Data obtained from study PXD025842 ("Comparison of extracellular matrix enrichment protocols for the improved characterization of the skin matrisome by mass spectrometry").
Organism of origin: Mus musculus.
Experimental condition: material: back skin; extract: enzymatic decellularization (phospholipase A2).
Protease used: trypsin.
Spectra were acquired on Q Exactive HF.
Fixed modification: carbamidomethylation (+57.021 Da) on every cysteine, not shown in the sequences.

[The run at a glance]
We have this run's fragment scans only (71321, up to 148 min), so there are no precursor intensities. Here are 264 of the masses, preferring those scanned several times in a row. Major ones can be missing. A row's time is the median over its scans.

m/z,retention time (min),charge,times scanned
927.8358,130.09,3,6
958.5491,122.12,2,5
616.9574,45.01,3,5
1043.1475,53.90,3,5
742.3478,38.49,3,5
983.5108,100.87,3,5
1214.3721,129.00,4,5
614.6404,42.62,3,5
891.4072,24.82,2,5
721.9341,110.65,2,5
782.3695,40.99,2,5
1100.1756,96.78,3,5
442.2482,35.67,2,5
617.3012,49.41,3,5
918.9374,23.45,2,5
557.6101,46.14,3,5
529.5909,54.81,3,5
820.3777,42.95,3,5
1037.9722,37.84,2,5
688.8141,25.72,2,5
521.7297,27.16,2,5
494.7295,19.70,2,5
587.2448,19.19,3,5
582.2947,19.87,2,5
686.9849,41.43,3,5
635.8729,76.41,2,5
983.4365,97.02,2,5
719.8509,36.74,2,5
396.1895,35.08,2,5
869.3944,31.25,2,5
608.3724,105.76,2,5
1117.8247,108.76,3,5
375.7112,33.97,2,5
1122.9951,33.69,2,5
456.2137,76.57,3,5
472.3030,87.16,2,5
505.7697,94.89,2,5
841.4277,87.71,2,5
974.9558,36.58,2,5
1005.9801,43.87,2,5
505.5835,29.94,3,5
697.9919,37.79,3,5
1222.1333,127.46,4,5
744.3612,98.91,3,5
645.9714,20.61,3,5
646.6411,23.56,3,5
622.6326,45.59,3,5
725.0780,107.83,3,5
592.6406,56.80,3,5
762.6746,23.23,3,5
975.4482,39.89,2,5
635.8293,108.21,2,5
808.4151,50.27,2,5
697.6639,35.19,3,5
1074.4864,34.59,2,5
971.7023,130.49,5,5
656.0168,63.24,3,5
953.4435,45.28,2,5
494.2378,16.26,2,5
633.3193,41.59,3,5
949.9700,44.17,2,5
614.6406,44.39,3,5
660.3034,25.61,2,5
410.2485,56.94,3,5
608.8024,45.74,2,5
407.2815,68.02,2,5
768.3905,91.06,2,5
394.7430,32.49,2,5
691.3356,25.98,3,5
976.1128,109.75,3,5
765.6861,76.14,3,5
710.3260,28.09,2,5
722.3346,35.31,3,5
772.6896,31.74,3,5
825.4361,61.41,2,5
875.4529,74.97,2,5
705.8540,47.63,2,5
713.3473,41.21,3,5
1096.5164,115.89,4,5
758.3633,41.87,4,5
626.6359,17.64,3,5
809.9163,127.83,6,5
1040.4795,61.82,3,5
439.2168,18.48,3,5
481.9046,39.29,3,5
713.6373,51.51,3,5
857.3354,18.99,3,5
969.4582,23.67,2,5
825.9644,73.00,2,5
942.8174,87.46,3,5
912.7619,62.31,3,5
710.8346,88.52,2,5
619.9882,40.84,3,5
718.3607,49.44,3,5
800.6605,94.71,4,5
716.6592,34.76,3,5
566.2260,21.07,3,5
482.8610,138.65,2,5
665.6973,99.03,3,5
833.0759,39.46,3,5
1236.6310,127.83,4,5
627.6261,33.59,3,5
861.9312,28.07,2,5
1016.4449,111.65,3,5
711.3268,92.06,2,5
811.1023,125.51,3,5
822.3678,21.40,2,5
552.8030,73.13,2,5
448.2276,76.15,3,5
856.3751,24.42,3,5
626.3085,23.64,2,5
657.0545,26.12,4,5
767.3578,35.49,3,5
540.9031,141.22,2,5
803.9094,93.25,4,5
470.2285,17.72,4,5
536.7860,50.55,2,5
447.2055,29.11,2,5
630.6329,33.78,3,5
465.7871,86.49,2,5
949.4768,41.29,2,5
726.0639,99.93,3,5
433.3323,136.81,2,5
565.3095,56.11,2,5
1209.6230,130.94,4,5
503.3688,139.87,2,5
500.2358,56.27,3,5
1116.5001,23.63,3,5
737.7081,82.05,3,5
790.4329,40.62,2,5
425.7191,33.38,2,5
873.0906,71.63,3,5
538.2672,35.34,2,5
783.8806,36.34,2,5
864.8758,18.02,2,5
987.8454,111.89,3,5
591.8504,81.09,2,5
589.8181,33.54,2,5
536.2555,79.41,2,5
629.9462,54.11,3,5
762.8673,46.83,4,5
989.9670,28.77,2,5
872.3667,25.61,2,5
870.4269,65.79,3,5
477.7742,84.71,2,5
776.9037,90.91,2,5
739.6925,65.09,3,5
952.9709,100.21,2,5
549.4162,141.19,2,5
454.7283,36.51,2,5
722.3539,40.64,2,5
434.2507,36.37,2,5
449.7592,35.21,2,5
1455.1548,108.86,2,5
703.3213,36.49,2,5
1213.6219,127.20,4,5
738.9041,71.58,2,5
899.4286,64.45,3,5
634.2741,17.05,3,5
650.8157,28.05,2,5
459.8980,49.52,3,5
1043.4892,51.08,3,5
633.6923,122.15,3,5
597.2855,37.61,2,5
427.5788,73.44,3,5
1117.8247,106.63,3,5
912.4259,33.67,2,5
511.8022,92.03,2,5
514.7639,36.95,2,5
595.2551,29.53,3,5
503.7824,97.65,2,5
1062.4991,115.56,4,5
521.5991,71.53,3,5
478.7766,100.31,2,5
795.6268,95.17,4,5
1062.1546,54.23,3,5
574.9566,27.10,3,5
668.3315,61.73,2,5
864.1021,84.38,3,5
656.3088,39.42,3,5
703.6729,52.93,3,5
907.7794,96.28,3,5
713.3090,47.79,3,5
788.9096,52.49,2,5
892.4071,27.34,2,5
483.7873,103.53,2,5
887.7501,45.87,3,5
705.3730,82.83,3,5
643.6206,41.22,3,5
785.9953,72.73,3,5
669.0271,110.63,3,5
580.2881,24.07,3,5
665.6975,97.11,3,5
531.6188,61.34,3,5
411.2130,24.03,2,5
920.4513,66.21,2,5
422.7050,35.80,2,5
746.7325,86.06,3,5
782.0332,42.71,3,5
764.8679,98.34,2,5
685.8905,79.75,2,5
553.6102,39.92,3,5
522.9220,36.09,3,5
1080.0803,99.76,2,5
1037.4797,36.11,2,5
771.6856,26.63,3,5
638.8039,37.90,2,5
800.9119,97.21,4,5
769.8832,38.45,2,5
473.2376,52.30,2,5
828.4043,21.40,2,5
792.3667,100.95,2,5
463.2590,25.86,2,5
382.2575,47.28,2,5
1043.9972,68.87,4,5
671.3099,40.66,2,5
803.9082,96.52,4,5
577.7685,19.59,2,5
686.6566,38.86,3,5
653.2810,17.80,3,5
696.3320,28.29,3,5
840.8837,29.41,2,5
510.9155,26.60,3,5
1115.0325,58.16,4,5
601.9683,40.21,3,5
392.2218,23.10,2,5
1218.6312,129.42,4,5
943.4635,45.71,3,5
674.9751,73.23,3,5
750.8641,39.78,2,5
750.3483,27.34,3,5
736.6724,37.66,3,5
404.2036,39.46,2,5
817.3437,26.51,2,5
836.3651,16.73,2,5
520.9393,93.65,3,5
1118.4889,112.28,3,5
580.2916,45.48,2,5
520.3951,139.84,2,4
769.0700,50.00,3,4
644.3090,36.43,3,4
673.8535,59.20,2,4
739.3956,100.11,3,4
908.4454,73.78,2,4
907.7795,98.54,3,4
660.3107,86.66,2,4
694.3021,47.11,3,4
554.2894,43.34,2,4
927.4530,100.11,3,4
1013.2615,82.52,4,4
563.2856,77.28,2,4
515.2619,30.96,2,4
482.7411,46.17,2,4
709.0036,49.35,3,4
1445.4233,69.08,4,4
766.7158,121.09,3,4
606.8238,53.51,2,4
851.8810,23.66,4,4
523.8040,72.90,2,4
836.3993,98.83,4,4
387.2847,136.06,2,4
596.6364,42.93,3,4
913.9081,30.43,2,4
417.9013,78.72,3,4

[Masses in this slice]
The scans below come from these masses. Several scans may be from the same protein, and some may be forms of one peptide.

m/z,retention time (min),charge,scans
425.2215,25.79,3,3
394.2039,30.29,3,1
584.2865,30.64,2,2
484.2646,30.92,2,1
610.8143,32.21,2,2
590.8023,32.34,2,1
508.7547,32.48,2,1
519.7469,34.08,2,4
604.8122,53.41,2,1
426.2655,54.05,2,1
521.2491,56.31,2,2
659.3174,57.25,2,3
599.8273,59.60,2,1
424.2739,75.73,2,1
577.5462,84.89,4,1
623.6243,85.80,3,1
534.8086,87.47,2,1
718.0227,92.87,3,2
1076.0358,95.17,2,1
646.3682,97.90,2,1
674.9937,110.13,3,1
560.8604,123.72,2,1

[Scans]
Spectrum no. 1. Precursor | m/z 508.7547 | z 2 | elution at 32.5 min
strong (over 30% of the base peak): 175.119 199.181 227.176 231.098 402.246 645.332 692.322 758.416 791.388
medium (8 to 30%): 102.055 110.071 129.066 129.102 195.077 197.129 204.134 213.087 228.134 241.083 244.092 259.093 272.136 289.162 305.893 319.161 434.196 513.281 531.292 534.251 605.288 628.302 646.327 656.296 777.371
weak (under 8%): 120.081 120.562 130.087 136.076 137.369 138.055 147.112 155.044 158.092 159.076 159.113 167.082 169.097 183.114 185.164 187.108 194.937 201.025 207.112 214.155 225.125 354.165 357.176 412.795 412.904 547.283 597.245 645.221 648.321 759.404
Ranked matches: {"EEINELNR": 0.99}
What each peak is: a1 (102.06) | y1-NH3 (158.09) | y1 (175.12) | a2 (231.10) | b2-H2O (241.08) | b2 (259.09) | y2-NH3 (272.14) | y2 (289.16) | b3-H2O (354.17) | int. EIN (357.18) | y3 (402.25) | y4-H2O (513.28) | y4 (531.29) | y5-NH3 (628.30) | y5 (645.33) | y6 (758.42)

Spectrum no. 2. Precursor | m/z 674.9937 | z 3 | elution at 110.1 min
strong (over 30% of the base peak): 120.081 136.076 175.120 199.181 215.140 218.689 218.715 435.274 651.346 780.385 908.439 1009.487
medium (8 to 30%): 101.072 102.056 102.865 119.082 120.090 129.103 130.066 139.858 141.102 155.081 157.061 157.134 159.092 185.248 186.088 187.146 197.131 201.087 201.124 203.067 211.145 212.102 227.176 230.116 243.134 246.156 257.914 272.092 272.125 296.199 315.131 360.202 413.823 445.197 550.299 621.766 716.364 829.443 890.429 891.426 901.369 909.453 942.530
Ranked matches: {"SDLEANAEALTQETDFLR": 0.99}
What each peak is: immonium Q (101.07) | immonium E (102.06) | immonium F (120.08) | y1 (175.12) | b2 (203.07) | int. AEA (272.13) | int. EAN (315.13) | y3 (435.27) | b4 (445.20) | y4 (550.30) | y5 (651.35) | y6 (780.39) | y7-H2O (890.43) | y7-NH3 (891.43) | y7 (908.44) | y8 (1009.49)

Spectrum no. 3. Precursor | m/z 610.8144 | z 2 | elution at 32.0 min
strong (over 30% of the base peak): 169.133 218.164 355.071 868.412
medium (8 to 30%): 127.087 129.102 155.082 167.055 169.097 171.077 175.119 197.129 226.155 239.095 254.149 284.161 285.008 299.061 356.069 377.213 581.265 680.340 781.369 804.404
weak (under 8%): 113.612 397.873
Ranked matches: {"VGPVSTVGM[+15.9949]TEK": 0.90}
What each peak is: a2 (129.10) | a3 (226.16) | b3 (254.15) | int. PVS (284.16) | y5 (581.27) | y6 (680.34) | y7 (781.37) | y8 (868.41)

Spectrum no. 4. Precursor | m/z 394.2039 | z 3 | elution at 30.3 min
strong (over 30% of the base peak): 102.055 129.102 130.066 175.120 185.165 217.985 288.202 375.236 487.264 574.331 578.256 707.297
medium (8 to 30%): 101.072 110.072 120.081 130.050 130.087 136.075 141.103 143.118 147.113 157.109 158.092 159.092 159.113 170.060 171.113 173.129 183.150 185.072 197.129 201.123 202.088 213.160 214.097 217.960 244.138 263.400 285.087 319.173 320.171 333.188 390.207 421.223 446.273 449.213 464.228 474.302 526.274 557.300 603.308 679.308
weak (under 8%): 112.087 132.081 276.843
Ranked matches: {"RYEEEVSLR": 0.99}
What each peak is: immonium E (102.06) | immonium R-NH3 (112.09) | immonium Y (136.08) | y1-H2O (157.11) | y1-NH3 (158.09) | y1 (175.12) | y2 (288.20) | b2 (320.17) | y3 (375.24) | a3 (421.22) | b3 (449.21) | y4 (474.30) | b4 (578.26) | a5 (679.31) | b5 (707.30)

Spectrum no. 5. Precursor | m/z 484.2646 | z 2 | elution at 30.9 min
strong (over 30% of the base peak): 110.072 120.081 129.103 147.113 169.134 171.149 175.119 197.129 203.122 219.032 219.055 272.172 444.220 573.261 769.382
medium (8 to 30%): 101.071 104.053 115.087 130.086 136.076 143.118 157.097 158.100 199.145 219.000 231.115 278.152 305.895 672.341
Ranked matches: {"VVPVEGPDR": 0.99}
What each peak is: a2 (171.15) | y1 (175.12) | b2 (199.15) | y4 (444.22) | y5 (573.26) | y6 (672.34) | y7 (769.38)

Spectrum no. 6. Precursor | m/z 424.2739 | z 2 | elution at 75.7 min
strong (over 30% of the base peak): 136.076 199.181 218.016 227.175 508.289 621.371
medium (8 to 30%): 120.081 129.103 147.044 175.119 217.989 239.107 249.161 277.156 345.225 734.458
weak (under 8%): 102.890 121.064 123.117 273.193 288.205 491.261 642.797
Ranked matches: {"LLLYGLR": 0.99}
What each peak is: immonium Y (136.08) | y1 (175.12) | a2 (199.18) | b2 (227.18) | int. LY-CO (249.16) | int. LY (277.16) | y2 (288.21) | y3 (345.23) | y4-NH3 (491.26) | y4 (508.29) | y5 (621.37) | y6 (734.46)

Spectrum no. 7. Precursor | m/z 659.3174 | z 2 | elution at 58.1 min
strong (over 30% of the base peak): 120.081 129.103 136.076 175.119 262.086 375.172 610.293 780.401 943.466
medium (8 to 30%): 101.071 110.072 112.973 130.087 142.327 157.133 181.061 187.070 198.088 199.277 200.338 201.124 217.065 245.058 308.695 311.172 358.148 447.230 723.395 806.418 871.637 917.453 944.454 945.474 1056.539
Ranked matches: {"M[+15.9949]NLYGIYSGQR": 0.99}
What each peak is: immonium Q (101.07) | immonium Y (136.08) | y1 (175.12) | b2-CH4SO (198.09) | b2-NH3 (245.06) | b2 (262.09) | b3-CH4SO (311.17) | b3-NH3 (358.15) | b3 (375.17) | y4 (447.23) | y5 (610.29) | y7 (780.40) | y8 (943.47) | y9 (1056.54)

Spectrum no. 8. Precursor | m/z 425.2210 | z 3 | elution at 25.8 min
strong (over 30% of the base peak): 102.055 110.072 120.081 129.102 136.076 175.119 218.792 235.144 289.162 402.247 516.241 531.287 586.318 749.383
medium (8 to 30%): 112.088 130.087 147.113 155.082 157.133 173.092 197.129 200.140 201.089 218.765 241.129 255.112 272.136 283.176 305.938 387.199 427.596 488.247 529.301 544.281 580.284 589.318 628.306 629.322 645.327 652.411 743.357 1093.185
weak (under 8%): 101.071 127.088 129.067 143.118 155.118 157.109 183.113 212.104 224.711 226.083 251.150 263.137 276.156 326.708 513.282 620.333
Against scan 1, the neutral mass is about 257.15 Da heavier. Recurring here: scan 1's y1, y2, y3, y4 and y5. Shifted by that mass: scan 1's b2 to 516.24 (b4 here).
Ranked matches: {"TREEINELNR": 0.99}
What each peak is: immonium E (102.06) | immonium R-NH3 (112.09) | y1-H2O (157.11) | y1 (175.12) | b2-NH3 (241.13) | y2-NH3 (272.14) | y2 (289.16) | b3 (387.20) | y3 (402.25) | a4 (488.25) | y4-H2O (513.28) | b4 (516.24) | y4 (531.29) | y5-NH3 (628.31) | b5 (629.32) | y5 (645.33) | b6 (743.36)

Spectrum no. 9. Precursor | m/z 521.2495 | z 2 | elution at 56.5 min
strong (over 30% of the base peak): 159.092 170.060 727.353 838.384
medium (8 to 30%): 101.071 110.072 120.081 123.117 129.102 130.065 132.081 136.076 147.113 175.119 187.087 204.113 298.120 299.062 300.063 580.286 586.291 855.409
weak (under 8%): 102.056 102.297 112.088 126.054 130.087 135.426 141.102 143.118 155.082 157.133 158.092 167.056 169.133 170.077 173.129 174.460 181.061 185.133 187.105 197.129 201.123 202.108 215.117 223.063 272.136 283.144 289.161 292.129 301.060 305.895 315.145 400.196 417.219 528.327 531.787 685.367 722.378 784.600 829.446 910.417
Ranked matches: {"WQFYQNR": 0.99}
What each peak is: immonium Q (101.07) | immonium R-NH3 (112.09) | immonium F (120.08) | immonium Y (136.08) | y1-NH3 (158.09) | immonium W (159.09) | y1 (175.12) | y2-NH3 (272.14) | y2 (289.16) | int. YQ (292.13) | b2-NH3 (298.12) | b2 (315.15) | y3-NH3 (400.20) | y3 (417.22) | y4 (580.29) | y5 (727.35) | y6-NH3 (838.38) | y6 (855.41)

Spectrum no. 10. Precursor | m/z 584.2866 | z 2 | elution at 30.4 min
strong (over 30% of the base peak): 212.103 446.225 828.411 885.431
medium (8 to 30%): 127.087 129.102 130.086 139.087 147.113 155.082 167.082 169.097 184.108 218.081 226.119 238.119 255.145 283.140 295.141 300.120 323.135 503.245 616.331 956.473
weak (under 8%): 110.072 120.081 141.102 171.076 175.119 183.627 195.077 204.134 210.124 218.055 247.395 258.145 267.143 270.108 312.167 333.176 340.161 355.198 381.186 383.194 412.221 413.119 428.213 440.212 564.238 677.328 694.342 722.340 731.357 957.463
Ranked matches: no confident match

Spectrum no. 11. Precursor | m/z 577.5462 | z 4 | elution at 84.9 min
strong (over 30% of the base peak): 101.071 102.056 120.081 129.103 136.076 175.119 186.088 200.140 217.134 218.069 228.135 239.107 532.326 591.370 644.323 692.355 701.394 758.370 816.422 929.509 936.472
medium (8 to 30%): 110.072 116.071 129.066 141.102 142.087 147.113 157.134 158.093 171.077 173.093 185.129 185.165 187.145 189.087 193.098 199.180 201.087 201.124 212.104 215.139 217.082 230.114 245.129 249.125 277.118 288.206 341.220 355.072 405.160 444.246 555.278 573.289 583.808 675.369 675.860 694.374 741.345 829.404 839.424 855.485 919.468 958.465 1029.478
Ranked matches: {"KSDLEANAEALTQETDFLRR": 0.99}
What each peak is: immonium Q (101.07) | immonium E (102.06) | immonium F (120.08) | y1-NH3 (158.09) | y1 (175.12) | b4 (444.25) | y14(3+) (555.28) | b5 (573.29) | y4 (591.37) | b6 (644.32) | y11(2+) (675.37) | b7-NH3 (741.35) | b7 (758.37) | b8 (829.40) | y7-NH3 (919.47) | y7 (936.47) | b9 (958.47) | b10 (1029.48)

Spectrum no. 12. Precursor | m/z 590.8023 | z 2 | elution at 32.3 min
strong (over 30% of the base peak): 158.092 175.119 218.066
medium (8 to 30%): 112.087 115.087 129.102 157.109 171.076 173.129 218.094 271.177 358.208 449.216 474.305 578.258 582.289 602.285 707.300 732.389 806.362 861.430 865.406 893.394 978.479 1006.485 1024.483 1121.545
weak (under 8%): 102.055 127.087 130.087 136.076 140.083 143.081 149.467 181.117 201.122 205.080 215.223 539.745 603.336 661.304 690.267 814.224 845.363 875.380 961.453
The same neutral mass as scan 4, at another charge, but 2 min later. Shared peaks include that scan's b3, b4, b5, y1 and y4.
Ranked matches: {"RYEEEVSLR": 0.99}
What each peak is: immonium E (102.06) | immonium R-NH3 (112.09) | immonium Y (136.08) | y1-H2O (157.11) | y1-NH3 (158.09) | int. SL-CO (173.13) | y1 (175.12) | int. SL (201.12) | y2-NH3 (271.18) | y3-NH3 (358.21) | b3 (449.22) | y4 (474.31) | b4 (578.26) | precursor-NH3(2+) (582.29) | b5-NH3 (690.27) | b5 (707.30) | y6 (732.39) | b6 (806.36) | y7 (861.43) | a7 (865.41) | b7-H2O (875.38) | b7 (893.39) | b8 (1006.49) | y8 (1024.48)

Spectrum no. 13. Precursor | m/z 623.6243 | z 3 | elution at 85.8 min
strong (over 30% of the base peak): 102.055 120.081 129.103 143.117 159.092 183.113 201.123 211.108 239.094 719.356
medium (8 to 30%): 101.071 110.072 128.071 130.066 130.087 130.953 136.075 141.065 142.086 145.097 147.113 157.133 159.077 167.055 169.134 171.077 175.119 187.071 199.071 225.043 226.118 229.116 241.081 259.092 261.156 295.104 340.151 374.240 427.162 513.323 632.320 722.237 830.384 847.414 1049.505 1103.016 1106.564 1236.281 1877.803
Ranked matches: {"EVEEWFTTQSEELNK": 0.99}
What each peak is: immonium Q (101.07) | a1 (102.06) | immonium F (120.08) | y1-H2O (129.10) | y1-NH3 (130.09) | y1 (147.11) | immonium W (159.09) | a2 (201.12) | b2-H2O (211.11) | b2 (229.12) | int. EE-H2O (241.08) | int. EE (259.09) | y2 (261.16) | b3-H2O (340.15) | y3 (374.24) | y5 (632.32) | y6 (719.36) | y7-NH3 (830.38) | y7 (847.41) | y9 (1049.51)

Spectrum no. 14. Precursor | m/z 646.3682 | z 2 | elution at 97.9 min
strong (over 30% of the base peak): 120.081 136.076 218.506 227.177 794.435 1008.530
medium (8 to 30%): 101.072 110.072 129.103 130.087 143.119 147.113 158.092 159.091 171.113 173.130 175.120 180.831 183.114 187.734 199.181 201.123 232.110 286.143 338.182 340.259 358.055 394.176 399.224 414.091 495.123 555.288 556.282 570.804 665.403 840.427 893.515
Ranked matches: {"LGLDVEIITYR": 0.99}
What each peak is: immonium Y (136.08) | a2 (143.12) | y1-NH3 (158.09) | b2 (171.11) | y1 (175.12) | int. GLD (286.14) | y2 (338.18) | b4 (399.22) | y5 (665.40) | y6 (794.44) | y7 (893.52) | y8 (1008.53)

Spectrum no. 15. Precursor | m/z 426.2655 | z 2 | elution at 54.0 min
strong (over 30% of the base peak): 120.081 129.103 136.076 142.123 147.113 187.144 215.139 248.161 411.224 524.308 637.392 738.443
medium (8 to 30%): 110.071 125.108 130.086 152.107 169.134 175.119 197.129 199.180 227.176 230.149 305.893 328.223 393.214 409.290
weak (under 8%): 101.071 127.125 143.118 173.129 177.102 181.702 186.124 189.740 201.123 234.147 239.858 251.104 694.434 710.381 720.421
Ranked matches: {"LTILYTK": 0.99}
What each peak is: y1-H2O (129.10) | y1-NH3 (130.09) | immonium Y (136.08) | y1 (147.11) | a2 (187.14) | b2-H2O (197.13) | int. IL-CO (199.18) | b2 (215.14) | int. IL (227.18) | y2-H2O (230.15) | y2 (248.16) | b3 (328.22) | y3-H2O (393.21) | y3 (411.22) | y4 (524.31) | y5 (637.39) | y6 (738.44)

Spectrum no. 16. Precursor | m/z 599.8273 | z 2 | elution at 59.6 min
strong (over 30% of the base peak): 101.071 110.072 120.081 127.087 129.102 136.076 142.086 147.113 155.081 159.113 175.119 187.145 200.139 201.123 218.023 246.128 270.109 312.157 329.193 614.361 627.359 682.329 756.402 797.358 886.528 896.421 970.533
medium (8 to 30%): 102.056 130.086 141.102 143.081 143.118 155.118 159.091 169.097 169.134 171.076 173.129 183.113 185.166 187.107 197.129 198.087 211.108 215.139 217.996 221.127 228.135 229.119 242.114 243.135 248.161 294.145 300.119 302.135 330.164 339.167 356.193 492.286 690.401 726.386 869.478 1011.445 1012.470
Ranked matches: {"EVTIEGLQPGR": 0.99}
What each peak is: immonium Q (101.07) | a1 (102.06) | y1 (175.12) | a2 (201.12) | b2-H2O (211.11) | b2 (229.12) | b3-H2O (312.16) | y3 (329.19) | b3 (330.16) | y6 (627.36) | y7 (756.40) | y8 (869.48) | y9 (970.53)

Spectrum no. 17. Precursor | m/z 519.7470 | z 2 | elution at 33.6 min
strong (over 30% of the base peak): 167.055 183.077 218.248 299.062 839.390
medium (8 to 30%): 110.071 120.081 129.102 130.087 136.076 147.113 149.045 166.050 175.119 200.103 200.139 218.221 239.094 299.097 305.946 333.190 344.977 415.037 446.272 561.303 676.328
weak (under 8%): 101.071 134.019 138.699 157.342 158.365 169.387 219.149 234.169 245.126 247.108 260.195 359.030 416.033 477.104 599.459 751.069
Ranked matches: {"AQYDDIASR": 0.99}
What each peak is: immonium Q (101.07) | immonium Y (136.08) | y1 (175.12) | b2-NH3 (183.08) | b2 (200.10) | y2-NH3 (245.13) | y3 (333.19) | y4 (446.27) | y5 (561.30) | y6 (676.33) | y7 (839.39)

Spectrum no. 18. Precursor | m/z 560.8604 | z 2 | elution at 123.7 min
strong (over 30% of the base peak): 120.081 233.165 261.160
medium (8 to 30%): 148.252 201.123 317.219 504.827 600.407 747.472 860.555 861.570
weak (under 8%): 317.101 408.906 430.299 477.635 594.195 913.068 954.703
Ranked matches: {"FLLFGLIGLK": 0.99}
What each peak is: immonium F (120.08) | a2 (233.17) | b2 (261.16) | y3 (317.22) | y4 (430.30) | y6 (600.41) | y7 (747.47) | y8 (860.56)

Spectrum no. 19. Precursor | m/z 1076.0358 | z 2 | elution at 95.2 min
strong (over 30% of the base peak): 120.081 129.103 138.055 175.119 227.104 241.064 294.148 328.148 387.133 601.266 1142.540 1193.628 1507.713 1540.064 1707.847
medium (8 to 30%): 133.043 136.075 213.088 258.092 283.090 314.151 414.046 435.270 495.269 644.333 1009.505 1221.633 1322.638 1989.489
Relative to scan 2, the neutral mass is about 128.10 Da heavier. Shared peaks include that scan's y1, y3 and y8.
Ranked matches: {"KSDLEANAEALTQETDFLR": 0.90}
What each peak is: immonium F (120.08) | y1 (175.12) | y3 (435.27) | b6 (644.33) | y8 (1009.51) | y10 (1193.63) | y11 (1322.64) | y13 (1507.71) | y15 (1707.85)

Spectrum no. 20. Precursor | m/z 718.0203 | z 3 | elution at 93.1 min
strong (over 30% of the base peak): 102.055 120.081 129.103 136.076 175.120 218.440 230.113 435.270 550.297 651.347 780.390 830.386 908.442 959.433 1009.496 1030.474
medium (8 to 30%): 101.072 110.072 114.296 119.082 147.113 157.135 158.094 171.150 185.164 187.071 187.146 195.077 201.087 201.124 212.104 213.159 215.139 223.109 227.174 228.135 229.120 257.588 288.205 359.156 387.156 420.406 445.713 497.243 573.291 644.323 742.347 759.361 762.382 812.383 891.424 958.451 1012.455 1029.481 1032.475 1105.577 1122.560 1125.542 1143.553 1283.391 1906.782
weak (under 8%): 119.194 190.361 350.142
Relative to scan 19, the neutral mass is about 0.98 Da heavier. Shared peaks include that scan's b6, y1, y3 and y8.
Ranked matches: {"KSDLEAN[+0.9840]AEALTQETDFLR": 0.99}
What each peak is: immonium Q (101.07) | immonium E (102.06) | immonium F (120.08) | y1-NH3 (158.09) | y1 (175.12) | int. AN[+0.9840] (187.07) | int. LT-CO (187.15) | int. EA (201.09) | int. DL-CO (201.12) | int. TQ-H2O (212.10) | int. LT (215.14) | int. DL (229.12) | int. TQ (230.11) | y2 (288.21) | int. TQE (359.16) | y3 (435.27) | y7-H2O(2+) (445.71) | y4 (550.30) | b5 (573.29) | b6 (644.32) | y5 (651.35) | b14-H2O(2+) (742.35) | b7 (759.36) | y6-H2O (762.38) | y6 (780.39) | b8-H2O (812.38) | b8 (830.39) | y7-NH3 (891.42) | y7 (908.44) | b9 (959.43) | y8 (1009.50) | b10-H2O (1012.46) | b10 (1030.47) | y9 (1122.56) | b11-H2O (1125.54) | b11 (1143.55)

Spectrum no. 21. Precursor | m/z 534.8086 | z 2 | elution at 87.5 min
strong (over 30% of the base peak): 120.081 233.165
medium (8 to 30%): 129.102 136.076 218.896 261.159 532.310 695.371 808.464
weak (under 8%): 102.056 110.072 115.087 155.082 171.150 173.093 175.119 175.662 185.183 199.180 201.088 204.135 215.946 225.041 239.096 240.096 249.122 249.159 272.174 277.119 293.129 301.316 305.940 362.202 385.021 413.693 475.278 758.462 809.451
Ranked matches: {"FLLYGLTGGK": 0.99}
What each peak is: immonium F (120.08) | y1-H2O (129.10) | immonium Y (136.08) | y2 (204.14) | a2 (233.17) | b2 (261.16) | y4 (362.20) | y6 (532.31) | y7 (695.37) | b7 (808.46)

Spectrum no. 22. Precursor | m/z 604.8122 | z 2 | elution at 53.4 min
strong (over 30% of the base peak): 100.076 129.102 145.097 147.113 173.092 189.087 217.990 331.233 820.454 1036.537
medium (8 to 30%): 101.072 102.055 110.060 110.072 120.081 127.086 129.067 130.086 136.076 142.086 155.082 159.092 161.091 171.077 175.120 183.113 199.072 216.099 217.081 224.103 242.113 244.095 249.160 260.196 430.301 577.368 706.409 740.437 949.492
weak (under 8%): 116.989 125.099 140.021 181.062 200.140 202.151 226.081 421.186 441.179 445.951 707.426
Ranked matches: {"ATSENEFVALK": 0.99}
What each peak is: immonium E (102.06) | immonium F (120.08) | y1-H2O (129.10) | y1-NH3 (130.09) | a2 (145.10) | y1 (147.11) | b2-H2O (155.08) | int. TS-CO (161.09) | int. TS-H2O (171.08) | b2 (173.09) | int. TS (189.09) | int. SE-H2O (199.07) | int. SE (217.08) | b3-H2O (242.11) | y2 (260.20) | y3 (331.23) | y4 (430.30) | y5 (577.37) | y6 (706.41) | y7 (820.45) | y8 (949.49) | y9 (1036.54)

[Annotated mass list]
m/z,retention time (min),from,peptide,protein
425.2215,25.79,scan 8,TREEINELNR,Krt87 (or a close relative)
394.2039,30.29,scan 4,RYEEEVSLR,Krt81 (or a close relative)
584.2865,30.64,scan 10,unknown,-
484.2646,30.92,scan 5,VVPVEGPDR,Tnxb
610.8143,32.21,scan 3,VGPVSTVGM[+15.9949]TEK,Tnxb
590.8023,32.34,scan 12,RYEEEVSLR,Krt81 (or a close relative)
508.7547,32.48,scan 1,EEINELNR,Krt87 (or a close relative)
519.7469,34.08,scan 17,AQYDDIASR,Krt87 (or a close relative)
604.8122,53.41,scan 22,ATSENEFVALK,Krt87 (or a close relative)
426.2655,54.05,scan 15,LTILYTK,Ndufa5
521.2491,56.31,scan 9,WQFYQNR,Krt87 (or a close relative)
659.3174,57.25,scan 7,M[+15.9949]NLYGIYSGQR,Tnxb
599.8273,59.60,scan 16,EVTIEGLQPGR,Tnxb
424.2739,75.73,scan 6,LLLYGLR,Tnxb
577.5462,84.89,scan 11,KSDLEANAEALTQETDFLRR,Krt81 (or a close relative)
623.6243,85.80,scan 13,EVEEWFTTQSEELNK,Krt34 (or a close relative)
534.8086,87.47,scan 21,FLLYGLTGGK,Tnxb
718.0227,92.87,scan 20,KSDLEAN[+0.9840]AEALTQETDFLR,Krt87 (or a close relative)
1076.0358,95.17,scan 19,KSDLEANAEALTQETDFLR,Krt87 (or a close relative)
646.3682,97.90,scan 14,LGLDVEIITYR,Krt87 (or a close relative)
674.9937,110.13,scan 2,SDLEANAEALTQETDFLR,Krt87 (or a close relative)
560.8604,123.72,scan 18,FLLFGLIGLK,Tnxb

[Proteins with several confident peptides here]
- Scans 1, 2, 8, 9, 14, 17, 19, 20 and 22: 8 peptides of Keratin, type II cuticular 87 (Krt87, Q6IMF0). These scans cover residues 143-149, 207-217, 227-245, 285-293, 323-332 and 402-412 of its 495 residues. 6 of the peptides could also come from a close relative.
- Scans 3, 5, 6, 7, 16, 18 and 21: 7 peptides of Tenascin XB (Tnxb, A0A5F8MPH8). These scans cover residues 1430-1438, 2159-2165, 2582-2592, 3144-3155, 3537-3546, 3617-3627 and 3631-3640 of its 4356 residues.
- Scans 4, 11 and 12: 2 peptides of Keratin, type II cuticular Hb1 (Krt81, Q9ERE2). These scans cover residues 193-201 and 222-241 of its 481 residues. Each could also come from a close relative.